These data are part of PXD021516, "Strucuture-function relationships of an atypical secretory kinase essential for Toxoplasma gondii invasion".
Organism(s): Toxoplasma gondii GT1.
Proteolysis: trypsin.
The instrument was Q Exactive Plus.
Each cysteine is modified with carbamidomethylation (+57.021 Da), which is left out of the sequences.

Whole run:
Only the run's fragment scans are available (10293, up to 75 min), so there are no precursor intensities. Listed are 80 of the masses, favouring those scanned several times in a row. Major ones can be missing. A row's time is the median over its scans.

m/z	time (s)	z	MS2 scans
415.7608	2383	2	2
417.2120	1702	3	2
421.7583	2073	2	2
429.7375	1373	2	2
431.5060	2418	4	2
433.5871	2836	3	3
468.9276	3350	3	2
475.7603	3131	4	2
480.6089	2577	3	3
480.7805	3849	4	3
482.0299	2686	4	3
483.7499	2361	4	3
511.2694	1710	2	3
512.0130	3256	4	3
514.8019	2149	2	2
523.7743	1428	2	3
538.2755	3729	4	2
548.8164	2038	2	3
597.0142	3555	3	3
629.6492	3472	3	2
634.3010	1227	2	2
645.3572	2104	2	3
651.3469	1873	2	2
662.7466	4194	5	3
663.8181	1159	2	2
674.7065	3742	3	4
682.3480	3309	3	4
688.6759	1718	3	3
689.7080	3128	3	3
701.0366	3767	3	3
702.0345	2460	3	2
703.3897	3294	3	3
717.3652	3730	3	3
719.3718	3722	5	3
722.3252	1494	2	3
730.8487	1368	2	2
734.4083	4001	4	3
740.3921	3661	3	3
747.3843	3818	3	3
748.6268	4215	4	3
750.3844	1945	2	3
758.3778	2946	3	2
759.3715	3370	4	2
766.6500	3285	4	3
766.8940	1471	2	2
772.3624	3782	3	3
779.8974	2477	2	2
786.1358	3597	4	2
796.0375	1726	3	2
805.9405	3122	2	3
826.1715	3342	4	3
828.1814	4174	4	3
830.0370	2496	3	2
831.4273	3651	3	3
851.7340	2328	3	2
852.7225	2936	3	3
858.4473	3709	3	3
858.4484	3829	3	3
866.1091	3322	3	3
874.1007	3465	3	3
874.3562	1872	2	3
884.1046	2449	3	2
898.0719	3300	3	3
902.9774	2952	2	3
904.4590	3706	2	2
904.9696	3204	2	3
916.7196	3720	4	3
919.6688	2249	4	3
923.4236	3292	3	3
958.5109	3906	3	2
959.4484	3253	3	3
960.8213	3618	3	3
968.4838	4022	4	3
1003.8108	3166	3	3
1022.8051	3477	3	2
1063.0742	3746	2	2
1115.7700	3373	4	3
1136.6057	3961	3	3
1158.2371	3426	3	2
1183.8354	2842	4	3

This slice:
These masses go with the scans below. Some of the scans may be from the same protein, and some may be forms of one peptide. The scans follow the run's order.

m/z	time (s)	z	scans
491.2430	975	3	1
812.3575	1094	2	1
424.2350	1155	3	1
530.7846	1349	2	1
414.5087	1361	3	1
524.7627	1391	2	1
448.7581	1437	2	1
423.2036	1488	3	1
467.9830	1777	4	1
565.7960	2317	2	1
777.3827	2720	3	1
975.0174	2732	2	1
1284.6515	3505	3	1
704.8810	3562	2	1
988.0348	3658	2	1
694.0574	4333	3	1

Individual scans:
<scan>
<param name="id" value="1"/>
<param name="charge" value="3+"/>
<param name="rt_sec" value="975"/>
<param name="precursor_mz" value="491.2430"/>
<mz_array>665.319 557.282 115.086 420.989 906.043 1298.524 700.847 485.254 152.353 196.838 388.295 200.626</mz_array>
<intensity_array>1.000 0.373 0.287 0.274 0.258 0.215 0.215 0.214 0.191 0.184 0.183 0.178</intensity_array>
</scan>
Candidate: AASETERPETPQR
Estimated confidence: fairly confident, 90%
Competing matches: nothing close
From: Histone arginine methyltransferase PRMT5 (TGGT1_215560, S7UQT1)
Peak assignments:
a2: 115.086
y9(2+): 557.282
y11(2+): 665.319
y12(2+): 700.847

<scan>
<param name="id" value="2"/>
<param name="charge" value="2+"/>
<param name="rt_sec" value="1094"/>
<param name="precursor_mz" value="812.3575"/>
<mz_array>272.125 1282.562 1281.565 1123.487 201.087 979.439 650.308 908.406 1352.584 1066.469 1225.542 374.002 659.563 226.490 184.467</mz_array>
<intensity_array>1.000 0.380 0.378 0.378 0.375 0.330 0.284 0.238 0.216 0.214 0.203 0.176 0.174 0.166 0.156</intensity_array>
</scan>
Candidate: AEAAGTGSAEESDSSVR
Estimated confidence: confident, 99%
Competing matches: nothing close
From: Uncharacterized protein (TGGT1_263560, A0A125YKK5)
Peak assignments:
b2: 201.087
b3: 272.125
y6: 650.308
y8: 908.406
y9: 979.439
y10: 1066.469
y11: 1123.487
y13: 1281.565
y13 iso1: 1282.562
y14: 1352.584

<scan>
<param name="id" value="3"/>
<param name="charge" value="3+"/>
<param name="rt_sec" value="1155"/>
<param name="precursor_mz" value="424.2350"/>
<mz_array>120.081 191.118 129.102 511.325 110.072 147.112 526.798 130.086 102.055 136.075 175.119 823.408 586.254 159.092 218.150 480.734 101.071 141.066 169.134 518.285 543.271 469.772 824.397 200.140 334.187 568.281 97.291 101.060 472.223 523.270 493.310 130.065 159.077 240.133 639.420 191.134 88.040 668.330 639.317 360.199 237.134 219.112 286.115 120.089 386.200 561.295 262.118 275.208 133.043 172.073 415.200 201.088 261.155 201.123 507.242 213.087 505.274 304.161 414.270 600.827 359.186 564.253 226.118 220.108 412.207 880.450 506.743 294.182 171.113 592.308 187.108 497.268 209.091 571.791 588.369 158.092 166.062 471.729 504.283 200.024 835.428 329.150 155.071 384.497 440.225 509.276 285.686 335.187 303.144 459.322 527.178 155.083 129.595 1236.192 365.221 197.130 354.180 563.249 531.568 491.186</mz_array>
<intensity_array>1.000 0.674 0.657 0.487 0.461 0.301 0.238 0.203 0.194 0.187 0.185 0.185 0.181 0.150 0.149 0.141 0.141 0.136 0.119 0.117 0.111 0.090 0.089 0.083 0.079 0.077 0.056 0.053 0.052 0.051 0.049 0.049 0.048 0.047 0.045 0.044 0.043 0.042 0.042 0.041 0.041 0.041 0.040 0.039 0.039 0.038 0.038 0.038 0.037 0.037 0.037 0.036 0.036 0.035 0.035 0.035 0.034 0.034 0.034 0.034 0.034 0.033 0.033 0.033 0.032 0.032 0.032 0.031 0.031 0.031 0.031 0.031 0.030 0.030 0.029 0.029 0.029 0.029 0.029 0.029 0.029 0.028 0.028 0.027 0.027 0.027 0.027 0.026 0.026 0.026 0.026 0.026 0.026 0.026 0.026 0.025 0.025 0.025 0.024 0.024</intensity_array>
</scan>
Candidate: AFNGNQKPPVAK
Estimated confidence: confident, 99%
Competing matches: nothing close
From: Cytochrome b5 family heme/steroid binding domain-containing protein (TGGT1_276990, S7WFH5)
Peak assignments:
immonium Q: 101.071
immonium F: 120.081
y1-18: 129.102
y1-17: 130.086
y1: 147.112
a2: 191.118
y2-18: 200.140
y2-17: 201.123
y2: 218.150
b2: 219.112
int NGN: 286.115
int PPV: 294.182
y4: 414.270
y9(2+): 469.772
y5: 511.325
y10-17(2+): 518.285
y10(2+): 526.798
y6: 639.420

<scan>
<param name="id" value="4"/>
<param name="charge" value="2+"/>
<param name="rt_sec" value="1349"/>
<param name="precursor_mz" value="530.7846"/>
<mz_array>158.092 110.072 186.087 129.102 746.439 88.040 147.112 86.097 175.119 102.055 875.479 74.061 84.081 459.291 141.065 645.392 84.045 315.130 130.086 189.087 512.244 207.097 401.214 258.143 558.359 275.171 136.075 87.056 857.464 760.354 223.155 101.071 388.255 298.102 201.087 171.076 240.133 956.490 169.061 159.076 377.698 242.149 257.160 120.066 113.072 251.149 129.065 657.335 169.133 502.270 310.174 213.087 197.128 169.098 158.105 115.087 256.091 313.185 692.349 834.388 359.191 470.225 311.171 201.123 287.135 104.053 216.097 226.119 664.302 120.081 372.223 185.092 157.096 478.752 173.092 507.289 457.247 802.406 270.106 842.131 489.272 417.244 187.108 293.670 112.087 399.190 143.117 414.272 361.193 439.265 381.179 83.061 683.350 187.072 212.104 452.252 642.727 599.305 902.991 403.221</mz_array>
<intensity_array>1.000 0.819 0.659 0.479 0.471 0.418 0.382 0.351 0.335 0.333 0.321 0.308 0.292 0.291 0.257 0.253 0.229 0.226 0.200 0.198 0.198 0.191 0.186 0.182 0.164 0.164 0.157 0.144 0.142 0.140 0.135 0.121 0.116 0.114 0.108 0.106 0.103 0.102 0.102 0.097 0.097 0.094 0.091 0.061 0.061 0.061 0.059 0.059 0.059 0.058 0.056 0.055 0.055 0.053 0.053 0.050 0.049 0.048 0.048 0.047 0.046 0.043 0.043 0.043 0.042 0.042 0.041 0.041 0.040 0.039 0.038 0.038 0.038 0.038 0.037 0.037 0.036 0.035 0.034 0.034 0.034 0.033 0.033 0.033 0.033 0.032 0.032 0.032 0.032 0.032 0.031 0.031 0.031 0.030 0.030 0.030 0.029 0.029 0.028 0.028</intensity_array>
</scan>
Candidate: NAETSVALQK
Estimated confidence: confident, 99%
Competing matches: nothing close
From: Histone arginine methyltransferase PRMT5 (TGGT1_215560, S7UQT1)
Peak assignments:
immonium T: 74.061
immonium E-18: 84.045
immonium K-17: 84.081
immonium L/I: 86.097
a1: 87.056
immonium Q: 101.071
immonium E: 102.055
y1-18: 129.102
y1-17: 130.086
y1: 147.112
a2: 158.092
b2-17: 169.061
int SV-18: 169.098
int TS-18: 171.076
int AE-28: 173.092
b2: 186.087
int SV: 187.108
int TS: 189.087
int AE: 201.087
int LQ: 242.149
y2-18: 257.160
y2-17: 258.143
y2: 275.171
a3: 287.135
b3-17: 298.102
int ALQ: 313.185
b3: 315.130
int TSVA: 359.191
y3: 388.255
y4: 459.291
y5: 558.359
y6: 645.392
y7: 746.439
y8-18: 857.464
y8: 875.479

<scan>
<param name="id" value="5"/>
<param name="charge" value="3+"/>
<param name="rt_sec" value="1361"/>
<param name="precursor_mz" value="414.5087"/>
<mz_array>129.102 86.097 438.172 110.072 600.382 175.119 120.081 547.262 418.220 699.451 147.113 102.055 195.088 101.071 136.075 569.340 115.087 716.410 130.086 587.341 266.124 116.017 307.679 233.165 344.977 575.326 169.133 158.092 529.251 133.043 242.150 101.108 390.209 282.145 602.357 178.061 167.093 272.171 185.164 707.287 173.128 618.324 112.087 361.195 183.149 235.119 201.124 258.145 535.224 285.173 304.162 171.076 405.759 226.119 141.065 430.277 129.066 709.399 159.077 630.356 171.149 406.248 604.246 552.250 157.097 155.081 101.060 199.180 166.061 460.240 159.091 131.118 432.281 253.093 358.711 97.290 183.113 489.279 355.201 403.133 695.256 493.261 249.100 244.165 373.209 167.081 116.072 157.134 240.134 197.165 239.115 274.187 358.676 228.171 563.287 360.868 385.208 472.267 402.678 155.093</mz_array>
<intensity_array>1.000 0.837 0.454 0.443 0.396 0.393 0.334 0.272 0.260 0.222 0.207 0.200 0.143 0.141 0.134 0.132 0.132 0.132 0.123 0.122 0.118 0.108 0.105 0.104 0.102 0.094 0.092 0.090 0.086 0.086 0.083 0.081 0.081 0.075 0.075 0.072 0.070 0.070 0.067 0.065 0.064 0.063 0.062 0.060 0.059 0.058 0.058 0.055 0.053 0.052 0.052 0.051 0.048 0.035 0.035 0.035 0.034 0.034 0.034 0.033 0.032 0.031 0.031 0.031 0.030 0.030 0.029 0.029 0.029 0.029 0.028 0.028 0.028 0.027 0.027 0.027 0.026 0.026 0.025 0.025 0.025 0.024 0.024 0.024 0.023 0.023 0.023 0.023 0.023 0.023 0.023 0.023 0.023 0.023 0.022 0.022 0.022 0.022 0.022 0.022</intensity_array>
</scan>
Candidate: HQGDPCEGWR
Estimated confidence: confident, 99%
Competing matches: nothing close
From: Histone arginine methyltransferase PRMT5 (TGGT1_215560, S7UQT1)
Peak assignments:
immonium Q: 101.071
immonium E: 102.055
immonium H: 110.072
immonium R-17: 112.087
immonium C(cam): 133.043
y1-17: 158.092
immonium W: 159.091
y1: 175.119
b2-17: 249.100
b2: 266.124
y2: 361.195
y6(2+): 402.678
y3: 418.220
b4: 438.172
y4-18: 529.251
b5: 535.224
y4: 547.262
b6: 695.256
y5: 707.287

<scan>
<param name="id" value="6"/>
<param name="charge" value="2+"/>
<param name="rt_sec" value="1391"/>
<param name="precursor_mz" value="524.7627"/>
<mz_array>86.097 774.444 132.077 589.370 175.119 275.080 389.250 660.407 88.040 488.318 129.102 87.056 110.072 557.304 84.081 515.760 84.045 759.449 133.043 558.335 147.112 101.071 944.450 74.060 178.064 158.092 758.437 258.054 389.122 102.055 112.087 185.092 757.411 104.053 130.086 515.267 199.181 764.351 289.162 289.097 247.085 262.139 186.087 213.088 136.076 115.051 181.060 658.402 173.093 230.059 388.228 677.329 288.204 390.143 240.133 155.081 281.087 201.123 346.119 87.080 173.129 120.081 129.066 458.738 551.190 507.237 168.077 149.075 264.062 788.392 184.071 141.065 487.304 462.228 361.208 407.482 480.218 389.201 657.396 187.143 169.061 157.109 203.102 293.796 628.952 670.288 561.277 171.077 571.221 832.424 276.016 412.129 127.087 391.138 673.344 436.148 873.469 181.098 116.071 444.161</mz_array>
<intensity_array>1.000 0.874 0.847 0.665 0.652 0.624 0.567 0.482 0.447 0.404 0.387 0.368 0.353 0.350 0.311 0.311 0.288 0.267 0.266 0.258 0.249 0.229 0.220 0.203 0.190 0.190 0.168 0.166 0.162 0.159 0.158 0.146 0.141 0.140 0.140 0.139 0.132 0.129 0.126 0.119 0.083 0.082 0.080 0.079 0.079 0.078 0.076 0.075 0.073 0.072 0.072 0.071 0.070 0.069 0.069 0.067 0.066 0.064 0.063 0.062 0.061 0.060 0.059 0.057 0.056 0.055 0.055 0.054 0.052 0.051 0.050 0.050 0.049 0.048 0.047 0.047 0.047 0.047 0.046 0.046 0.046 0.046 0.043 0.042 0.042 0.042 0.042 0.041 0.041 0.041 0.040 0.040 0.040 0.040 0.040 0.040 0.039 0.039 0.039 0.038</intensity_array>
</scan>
Candidate: NCNATVTLR
Estimated confidence: confident, 99%
Competing matches: nothing close
From: Histone arginine methyltransferase PRMT5 (TGGT1_215560, S7UQT1)
Peak assignments:
immonium T: 74.060
immonium L/I: 86.097
a1: 87.056
immonium R-17: 112.087
immonium C(cam): 133.043
int AT-18: 155.081
y1-18: 157.109
y1-17: 158.092
int AT: 173.093
int TV-28: 173.129
y1: 175.119
int NA: 186.087
int TV: 201.123
a2: 247.085
b2-17: 258.054
b2: 275.080
y2: 288.204
int CNA: 346.119
b3: 389.122
y3: 389.250
y8-18(2+): 458.738
y4: 488.318
prec-18(2+): 515.760
y5: 589.370
y6: 660.407
y7-17: 757.411
y7: 774.444
Likely interfering peptide: CQTVAVVGGR [z=2] - b2 289.097, y3 289.162, y4 388.228, b3 390.143, y6 558.335

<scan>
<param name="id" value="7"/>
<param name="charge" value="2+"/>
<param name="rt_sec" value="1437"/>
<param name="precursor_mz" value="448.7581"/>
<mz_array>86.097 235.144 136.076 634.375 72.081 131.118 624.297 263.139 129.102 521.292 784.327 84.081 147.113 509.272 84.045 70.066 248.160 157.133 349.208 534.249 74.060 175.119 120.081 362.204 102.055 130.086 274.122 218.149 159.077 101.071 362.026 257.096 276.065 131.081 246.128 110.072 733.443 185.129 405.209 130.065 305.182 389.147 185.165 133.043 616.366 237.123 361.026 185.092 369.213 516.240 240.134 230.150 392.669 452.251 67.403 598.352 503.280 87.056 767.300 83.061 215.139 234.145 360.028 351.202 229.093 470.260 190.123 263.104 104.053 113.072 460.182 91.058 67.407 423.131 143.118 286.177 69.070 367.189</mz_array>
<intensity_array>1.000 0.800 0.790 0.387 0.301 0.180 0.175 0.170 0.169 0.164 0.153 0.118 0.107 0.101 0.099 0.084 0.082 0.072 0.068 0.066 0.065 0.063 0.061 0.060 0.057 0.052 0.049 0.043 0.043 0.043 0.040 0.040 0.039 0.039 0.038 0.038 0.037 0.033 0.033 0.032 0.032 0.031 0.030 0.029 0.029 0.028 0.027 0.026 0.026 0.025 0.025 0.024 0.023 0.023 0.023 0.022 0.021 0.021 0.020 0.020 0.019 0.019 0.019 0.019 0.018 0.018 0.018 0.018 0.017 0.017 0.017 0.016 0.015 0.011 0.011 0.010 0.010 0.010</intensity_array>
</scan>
Candidate: YVIATTTK
Estimated confidence: confident, 99%
Competing matches: nothing close
From: Ribosomal protein RPL6 (TGGT1_313390, S7UT72)
Peak assignments:
immonium V: 72.081
immonium T: 74.060
immonium K-17: 84.081
immonium L/I: 86.097
y1-18: 129.102
y1-17: 130.086
immonium Y: 136.076
y1: 147.113
int IA-28: 157.133
int IA: 185.129
y2-18: 230.150
a2: 235.144
y2: 248.160
b2: 263.139
int IAT: 286.177
y3: 349.208
y5-18: 503.280
y5: 521.292
y6-18: 616.366
y6: 634.375
y7: 733.443
Likely interfering peptide: LCDFGSAK [z=2] - y2 218.149, b2 274.122, y3 305.182, y4 362.204, b3 389.147, y5 509.272, y6 624.297, y7 784.327

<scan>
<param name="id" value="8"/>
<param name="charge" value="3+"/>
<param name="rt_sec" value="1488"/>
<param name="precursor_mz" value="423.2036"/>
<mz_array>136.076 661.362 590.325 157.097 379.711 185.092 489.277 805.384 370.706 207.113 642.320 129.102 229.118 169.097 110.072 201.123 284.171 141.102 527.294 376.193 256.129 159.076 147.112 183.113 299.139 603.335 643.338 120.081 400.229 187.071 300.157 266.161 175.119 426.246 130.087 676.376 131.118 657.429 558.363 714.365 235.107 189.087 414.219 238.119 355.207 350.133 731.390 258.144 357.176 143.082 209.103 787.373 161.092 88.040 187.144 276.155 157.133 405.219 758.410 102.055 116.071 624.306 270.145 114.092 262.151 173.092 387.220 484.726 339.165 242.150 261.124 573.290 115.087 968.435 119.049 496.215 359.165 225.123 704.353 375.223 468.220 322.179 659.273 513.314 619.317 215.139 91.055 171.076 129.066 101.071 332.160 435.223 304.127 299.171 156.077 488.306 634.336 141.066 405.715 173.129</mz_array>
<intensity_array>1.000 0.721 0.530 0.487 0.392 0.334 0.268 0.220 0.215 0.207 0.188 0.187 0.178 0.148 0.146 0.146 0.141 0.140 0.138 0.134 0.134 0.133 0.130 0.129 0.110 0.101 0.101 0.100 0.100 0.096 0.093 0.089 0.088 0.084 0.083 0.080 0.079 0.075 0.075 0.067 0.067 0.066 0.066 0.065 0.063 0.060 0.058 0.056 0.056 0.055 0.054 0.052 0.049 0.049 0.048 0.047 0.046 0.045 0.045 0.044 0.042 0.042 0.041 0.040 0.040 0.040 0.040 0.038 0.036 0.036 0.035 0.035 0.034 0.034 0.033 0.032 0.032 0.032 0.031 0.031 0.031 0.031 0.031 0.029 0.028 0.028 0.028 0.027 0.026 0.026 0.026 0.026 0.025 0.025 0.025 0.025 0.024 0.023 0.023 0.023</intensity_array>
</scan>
Candidate: LDAYYDTAAHK
Estimated confidence: confident, 99%
Competing matches: nothing close
From: Heat shock protein HSP21 (TGGT1_312600, S7UTP6)
Peak assignments:
immonium D: 88.040
immonium H: 110.072
y1-18: 129.102
y1-17: 130.087
immonium Y: 136.076
y1: 147.112
a2: 201.123
b2: 229.118
y2-18: 266.161
y2: 284.171
b3: 300.157
int DAY: 350.133
y3: 355.207
y4: 426.246
y8(2+): 484.726
y5: 527.294
y6-18: 624.306
y6: 642.320
y7-18: 787.373
y7: 805.384

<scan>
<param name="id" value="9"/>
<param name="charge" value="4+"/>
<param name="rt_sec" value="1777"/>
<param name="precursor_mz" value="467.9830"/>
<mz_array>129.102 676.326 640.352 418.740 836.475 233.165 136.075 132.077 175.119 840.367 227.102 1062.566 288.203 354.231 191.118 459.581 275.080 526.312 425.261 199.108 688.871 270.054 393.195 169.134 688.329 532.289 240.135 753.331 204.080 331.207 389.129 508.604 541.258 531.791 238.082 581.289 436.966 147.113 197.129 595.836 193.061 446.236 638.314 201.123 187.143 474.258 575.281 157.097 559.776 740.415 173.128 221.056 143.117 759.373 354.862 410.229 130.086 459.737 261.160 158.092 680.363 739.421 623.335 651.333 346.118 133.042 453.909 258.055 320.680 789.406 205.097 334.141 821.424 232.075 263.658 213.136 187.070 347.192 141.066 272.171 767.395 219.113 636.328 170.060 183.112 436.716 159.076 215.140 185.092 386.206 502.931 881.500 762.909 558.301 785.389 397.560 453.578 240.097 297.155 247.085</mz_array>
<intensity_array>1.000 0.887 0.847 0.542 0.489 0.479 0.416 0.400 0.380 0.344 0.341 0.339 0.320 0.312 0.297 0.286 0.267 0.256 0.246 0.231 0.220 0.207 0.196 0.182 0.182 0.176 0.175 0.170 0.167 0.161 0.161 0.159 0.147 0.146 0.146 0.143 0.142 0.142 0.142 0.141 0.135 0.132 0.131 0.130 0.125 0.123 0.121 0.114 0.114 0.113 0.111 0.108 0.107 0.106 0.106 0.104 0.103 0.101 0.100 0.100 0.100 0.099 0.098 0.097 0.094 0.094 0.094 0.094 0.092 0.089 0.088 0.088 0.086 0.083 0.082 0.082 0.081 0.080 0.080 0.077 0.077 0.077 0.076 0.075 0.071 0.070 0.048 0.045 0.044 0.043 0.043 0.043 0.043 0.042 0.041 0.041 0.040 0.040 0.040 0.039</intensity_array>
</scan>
Candidate: NCAFGEKPEPVNTHLR
Estimated confidence: confident, 99%
Competing matches: nothing close
From: Ribosomal protein RPS15 (TGGT1_213350, A0A125YHZ1)
Peak assignments:
immonium C(cam): 133.042
y1-17: 158.092
y1: 175.119
y3(2+): 213.136
a2: 247.085
b2-17: 258.055
y4(2+): 263.658
b2: 275.080
y2: 288.203
y5(2+): 320.680
int FGE: 334.141
b3: 346.118
y9(3+): 354.862
y10(3+): 397.560
y7-17(2+): 410.229
y7(2+): 418.740
y3: 425.261
y12(3+): 459.581
y8-18(2+): 474.258
y13(3+): 508.604
y4: 526.312
y9(2+): 531.791
y14(3+): 532.289
y10(2+): 595.836
y5-17: 623.335
int PEPVNT: 638.314
y5: 640.352
y12-17(2+): 680.363
y12(2+): 688.871
y6: 739.421
y14-17(2+): 789.406
y7: 836.475
y9: 1062.566

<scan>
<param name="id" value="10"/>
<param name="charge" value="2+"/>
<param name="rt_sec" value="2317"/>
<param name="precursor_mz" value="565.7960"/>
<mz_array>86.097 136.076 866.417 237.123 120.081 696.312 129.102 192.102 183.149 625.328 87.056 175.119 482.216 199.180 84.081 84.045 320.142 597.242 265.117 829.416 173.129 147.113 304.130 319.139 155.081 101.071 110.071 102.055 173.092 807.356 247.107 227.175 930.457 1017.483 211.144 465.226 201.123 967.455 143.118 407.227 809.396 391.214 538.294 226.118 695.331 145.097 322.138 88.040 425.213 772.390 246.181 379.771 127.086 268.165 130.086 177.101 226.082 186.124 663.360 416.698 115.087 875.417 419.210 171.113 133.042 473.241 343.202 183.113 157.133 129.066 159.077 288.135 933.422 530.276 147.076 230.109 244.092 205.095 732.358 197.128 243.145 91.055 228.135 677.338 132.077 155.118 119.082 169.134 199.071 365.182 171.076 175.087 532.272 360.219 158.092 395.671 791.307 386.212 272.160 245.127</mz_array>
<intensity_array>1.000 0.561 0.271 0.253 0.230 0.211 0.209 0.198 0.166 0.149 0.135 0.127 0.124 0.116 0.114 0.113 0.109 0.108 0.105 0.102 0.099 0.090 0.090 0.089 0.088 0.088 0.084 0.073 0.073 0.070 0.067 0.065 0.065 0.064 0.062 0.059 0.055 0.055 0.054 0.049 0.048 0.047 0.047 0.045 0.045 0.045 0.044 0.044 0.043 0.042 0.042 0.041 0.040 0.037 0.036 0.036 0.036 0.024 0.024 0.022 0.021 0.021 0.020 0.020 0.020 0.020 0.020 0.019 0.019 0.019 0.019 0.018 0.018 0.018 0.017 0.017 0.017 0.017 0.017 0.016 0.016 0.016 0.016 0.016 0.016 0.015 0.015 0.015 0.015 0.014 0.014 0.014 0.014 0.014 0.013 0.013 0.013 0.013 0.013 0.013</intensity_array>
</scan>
Candidate: LSTGFSIYSR
Estimated confidence: confident, 99%
Competing matches: nothing close
From: Putative proteasome subunit beta type 1 (TGGT1_290005, S7VXS6)
Peak assignments:
immonium L/I: 86.097
immonium F: 120.081
immonium Y: 136.076
y1-17: 158.092
a2: 173.129
y1: 175.119
b2-18: 183.113
b2: 201.123
y2-17: 245.127
y3: 425.213
y4: 538.294
y5: 625.328
y6: 772.390
y7: 829.416
y8: 930.457
y9: 1017.483
Likely interfering peptide: YTGIVDCFR [z=2] - b2 265.117, b3 322.138, y3 482.216, y4 597.242, y5 696.312, y6 809.396, y7 866.417, y8 967.455

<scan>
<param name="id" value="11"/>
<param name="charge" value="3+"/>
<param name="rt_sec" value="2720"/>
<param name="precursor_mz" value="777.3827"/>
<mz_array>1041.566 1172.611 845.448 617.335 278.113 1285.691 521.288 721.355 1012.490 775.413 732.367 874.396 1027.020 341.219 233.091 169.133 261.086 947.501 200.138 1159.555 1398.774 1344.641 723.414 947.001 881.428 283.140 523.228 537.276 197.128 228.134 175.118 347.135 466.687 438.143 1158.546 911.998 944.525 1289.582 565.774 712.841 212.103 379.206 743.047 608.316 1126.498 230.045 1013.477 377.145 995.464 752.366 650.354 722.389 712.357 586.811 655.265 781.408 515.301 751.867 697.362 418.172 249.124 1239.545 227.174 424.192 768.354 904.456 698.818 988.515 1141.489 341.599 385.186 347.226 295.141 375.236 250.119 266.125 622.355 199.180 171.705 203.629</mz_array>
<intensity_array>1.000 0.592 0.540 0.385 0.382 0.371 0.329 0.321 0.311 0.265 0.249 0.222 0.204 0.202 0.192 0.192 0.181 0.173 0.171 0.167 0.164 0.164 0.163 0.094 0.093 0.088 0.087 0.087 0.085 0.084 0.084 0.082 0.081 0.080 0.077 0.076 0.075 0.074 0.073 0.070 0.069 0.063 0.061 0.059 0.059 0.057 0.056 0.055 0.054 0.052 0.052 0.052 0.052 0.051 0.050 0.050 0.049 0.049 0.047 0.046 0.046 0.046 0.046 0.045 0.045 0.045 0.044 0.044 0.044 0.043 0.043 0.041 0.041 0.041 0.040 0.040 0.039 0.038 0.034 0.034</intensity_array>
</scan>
Candidate: YNCAGTGAHLIMPVLDNQISR
Estimated confidence: confident, 99%
Competing matches: nothing close
From: Putative proteasome subunit beta type 1 (TGGT1_290005, S7VXS6)
Peak assignments:
int PV-28: 169.133
y1: 175.118
int PV: 197.128
int LI-28: 199.180
int LI: 227.174
a2: 250.119
b2-17: 261.086
int GAH: 266.125
b2: 278.113
y3: 375.236
int GAHL: 379.206
b3: 438.143
b9(2+): 466.687
y9(2+): 521.288
b10(2+): 523.228
y10(2+): 586.811
y5: 617.335
y6: 732.367
y7: 845.448
y8: 944.525
y18(2+): 947.001
y18(2+) iso1: 947.501
y19(2+): 1027.020
y9: 1041.566
b11: 1158.546
y10: 1172.611
y11: 1285.691
b12: 1289.582
y12: 1398.774

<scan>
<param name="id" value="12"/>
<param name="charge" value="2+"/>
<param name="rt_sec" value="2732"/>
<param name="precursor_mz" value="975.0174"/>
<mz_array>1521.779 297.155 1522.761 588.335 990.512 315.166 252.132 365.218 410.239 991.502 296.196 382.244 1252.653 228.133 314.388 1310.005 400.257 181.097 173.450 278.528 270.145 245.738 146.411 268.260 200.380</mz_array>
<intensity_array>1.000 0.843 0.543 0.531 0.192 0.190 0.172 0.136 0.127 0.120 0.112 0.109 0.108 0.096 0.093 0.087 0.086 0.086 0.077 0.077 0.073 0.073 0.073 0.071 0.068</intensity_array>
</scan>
Candidate: GGISIPTAYVSSVEPVSASK
Estimated confidence: fairly confident, 90%
Competing matches: nothing close
From: Histone arginine methyltransferase PRMT5 (TGGT1_215560, S7UQT1)
Peak assignments:
b3: 228.133
int PTA-18: 252.132
int PTA: 270.145
b4-18: 297.155
b4: 315.166
b5-18: 410.239
y6: 588.335
y10: 990.512
y15: 1521.779

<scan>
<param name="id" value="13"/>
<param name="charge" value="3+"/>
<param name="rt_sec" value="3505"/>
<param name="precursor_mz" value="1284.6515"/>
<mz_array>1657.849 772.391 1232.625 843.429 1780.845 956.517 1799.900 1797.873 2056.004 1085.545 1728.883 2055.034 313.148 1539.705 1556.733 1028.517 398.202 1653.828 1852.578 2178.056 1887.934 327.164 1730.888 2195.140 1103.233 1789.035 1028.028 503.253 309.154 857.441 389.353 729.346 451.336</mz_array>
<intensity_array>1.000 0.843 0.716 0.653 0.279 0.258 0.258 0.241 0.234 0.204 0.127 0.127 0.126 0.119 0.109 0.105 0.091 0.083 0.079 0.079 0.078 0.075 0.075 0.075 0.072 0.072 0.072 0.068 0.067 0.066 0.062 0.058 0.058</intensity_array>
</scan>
Candidate: QFLDSQGSLWHSAVLGAPASAAPNTIFELAPTAAEAGR
Estimated confidence: fairly confident, 90%
Competing matches: nothing close
From: Heat shock protein HSP21 (TGGT1_312600, S7UTP6)
Peak assignments:
int PNT: 313.148
int APAS: 327.164
int PASAA: 398.202
y5: 503.253
b13(2+): 729.346
y8: 772.391
y9: 843.429
y10: 956.517
y21(2+): 1028.028
y11: 1085.545
y12: 1232.625
b14-17: 1539.705
b14: 1556.733
y16: 1657.849
y17: 1728.883
b17-17: 1780.845
b17: 1797.873
y18: 1799.900
y21: 2055.034
b22-17: 2178.056

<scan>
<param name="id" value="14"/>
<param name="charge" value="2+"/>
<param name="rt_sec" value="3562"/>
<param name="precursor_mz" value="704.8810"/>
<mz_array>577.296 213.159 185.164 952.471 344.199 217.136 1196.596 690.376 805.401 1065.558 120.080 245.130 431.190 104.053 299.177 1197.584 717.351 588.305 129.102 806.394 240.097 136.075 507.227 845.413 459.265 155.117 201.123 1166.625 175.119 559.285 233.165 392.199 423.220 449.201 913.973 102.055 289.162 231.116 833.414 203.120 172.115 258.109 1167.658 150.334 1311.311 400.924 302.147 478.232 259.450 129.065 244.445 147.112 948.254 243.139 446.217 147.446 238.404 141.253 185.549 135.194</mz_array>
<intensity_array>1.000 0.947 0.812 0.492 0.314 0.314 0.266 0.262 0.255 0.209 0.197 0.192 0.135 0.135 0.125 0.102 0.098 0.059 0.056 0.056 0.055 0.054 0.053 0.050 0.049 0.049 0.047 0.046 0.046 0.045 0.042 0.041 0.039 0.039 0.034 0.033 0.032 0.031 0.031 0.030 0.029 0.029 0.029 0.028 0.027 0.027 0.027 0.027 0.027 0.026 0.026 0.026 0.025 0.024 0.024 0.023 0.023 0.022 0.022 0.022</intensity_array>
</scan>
Candidate: IVMLFDLPGFEK
Estimated confidence: confident, 99%
Competing matches: nothing close
From: Heat shock protein HSP21 (TGGT1_312600, S7UTP6)
Peak assignments:
immonium E: 102.055
immonium M: 104.053
immonium F: 120.080
y1-18: 129.102
y1: 147.112
a2: 185.164
int VM-28: 203.120
b2: 213.159
int ML-28: 217.136
int VM: 231.116
int ML: 245.130
int PGF: 302.147
b3: 344.199
int MLF: 392.199
y3: 423.220
int PGFE: 431.190
int MLFD: 507.227
y5-18: 559.285
y5: 577.296
y6: 690.376
y7: 805.401
y8: 952.471
y9: 1065.558
y10: 1196.596

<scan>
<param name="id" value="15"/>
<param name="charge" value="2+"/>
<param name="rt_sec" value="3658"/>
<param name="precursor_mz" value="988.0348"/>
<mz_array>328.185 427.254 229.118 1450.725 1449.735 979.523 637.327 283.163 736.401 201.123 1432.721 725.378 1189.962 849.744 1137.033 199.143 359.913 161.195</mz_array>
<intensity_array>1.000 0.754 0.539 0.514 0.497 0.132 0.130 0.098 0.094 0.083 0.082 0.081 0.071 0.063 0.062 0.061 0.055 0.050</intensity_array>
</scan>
Candidate: DLVVVPEMIGSVVGVYNGK
Estimated confidence: fairly confident, 90%
Competing matches: nothing close
From: Ribosomal protein RPS15 (TGGT1_213350, A0A125YHZ1)
Peak assignments:
int VV: 199.143
a2: 201.123
b2: 229.118
b3: 328.185
b4: 427.254
y6: 637.327
y14(2+): 725.378
y7: 736.401
y10: 979.523
y14-17: 1432.721
y14: 1449.735

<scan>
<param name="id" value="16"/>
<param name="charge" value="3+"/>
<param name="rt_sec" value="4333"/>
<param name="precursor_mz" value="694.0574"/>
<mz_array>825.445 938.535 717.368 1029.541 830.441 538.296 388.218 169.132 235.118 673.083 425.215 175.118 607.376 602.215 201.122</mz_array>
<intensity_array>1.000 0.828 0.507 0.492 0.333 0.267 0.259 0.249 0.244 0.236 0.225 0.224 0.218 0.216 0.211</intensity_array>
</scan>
Candidate: HPPSLNAIAQLLSTVLYSR
Estimated confidence: confident, 99%
Competing matches: nothing close
From: Putative proteasome subunit beta type 1 (TGGT1_290005, S7VXS6)
Peak assignments:
y1: 175.118
int SL: 201.122
b2: 235.118
y3: 425.215
y4: 538.296
b7: 717.368
y7: 825.445
b8: 830.441
y8: 938.535
b10: 1029.541

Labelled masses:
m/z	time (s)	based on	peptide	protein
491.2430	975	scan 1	AASETERPETPQR	Histone arginine methyltransferase PRMT5 (S7UQT1)
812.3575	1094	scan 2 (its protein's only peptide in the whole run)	AEAAGTGSAEESDSSVR	Uncharacterized protein (A0A125YKK5) (rests on one peptide)
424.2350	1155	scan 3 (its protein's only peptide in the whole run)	AFNGNQKPPVAK	Cytochrome b5 family heme/steroid binding domain-containing protein (S7WFH5) (rests on one peptide)
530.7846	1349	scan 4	NAETSVALQK	Histone arginine methyltransferase PRMT5 (S7UQT1)
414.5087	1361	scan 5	HQGDPCEGWR	Histone arginine methyltransferase PRMT5 (S7UQT1)
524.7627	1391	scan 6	NCNATVTLR	Histone arginine methyltransferase PRMT5 (S7UQT1)
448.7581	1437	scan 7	YVIATTTK	Ribosomal protein RPL6 (S7UT72)
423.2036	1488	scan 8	LDAYYDTAAHK	Heat shock protein HSP21 (S7UTP6)
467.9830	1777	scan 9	NCAFGEKPEPVNTHLR	Ribosomal protein RPS15 (A0A125YHZ1)
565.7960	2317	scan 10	LSTGFSIYSR	Putative proteasome subunit beta type 1 (S7VXS6)
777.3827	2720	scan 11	YNCAGTGAHLIMPVLDNQISR	Putative proteasome subunit beta type 1 (S7VXS6)
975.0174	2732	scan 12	GGISIPTAYVSSVEPVSASK	Histone arginine methyltransferase PRMT5 (S7UQT1)
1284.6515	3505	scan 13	QFLDSQGSLWHSAVLGAPASAAPNTIFELAPTAAEAGR	Heat shock protein HSP21 (S7UTP6)
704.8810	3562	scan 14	IVMLFDLPGFEK	Heat shock protein HSP21 (S7UTP6)
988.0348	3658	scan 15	DLVVVPEMIGSVVGVYNGK	Ribosomal protein RPS15 (A0A125YHZ1)
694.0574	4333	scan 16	HPPSLNAIAQLLSTVLYSR	Putative proteasome subunit beta type 1 (S7VXS6)

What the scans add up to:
- Scans 1, 4, 5, 6 and 12: 5 peptides of Histone arginine methyltransferase PRMT5 (TGGT1_215560, S7UQT1). These scans cover residues 562-574, 683-691, 694-703, 754-773 and 852-861 of its 979 residues.
- Scans 8, 13 and 14: 3 peptides of Heat shock protein HSP21 (TGGT1_312600, S7UTP6). These scans cover residues 40-77 and 85-107 of its 195 residues.
- Scans 9 and 15: 2 peptides of Ribosomal protein RPS15 (TGGT1_213350, A0A125YHZ1). These scans cover residues 71-105 of its 150 residues.
- Scans 10, 11 and 16: 3 peptides of Putative proteasome subunit beta type 1 (TGGT1_290005, S7VXS6). These scans cover residues 176-185, 228-246 and 282-302 of its 359 residues.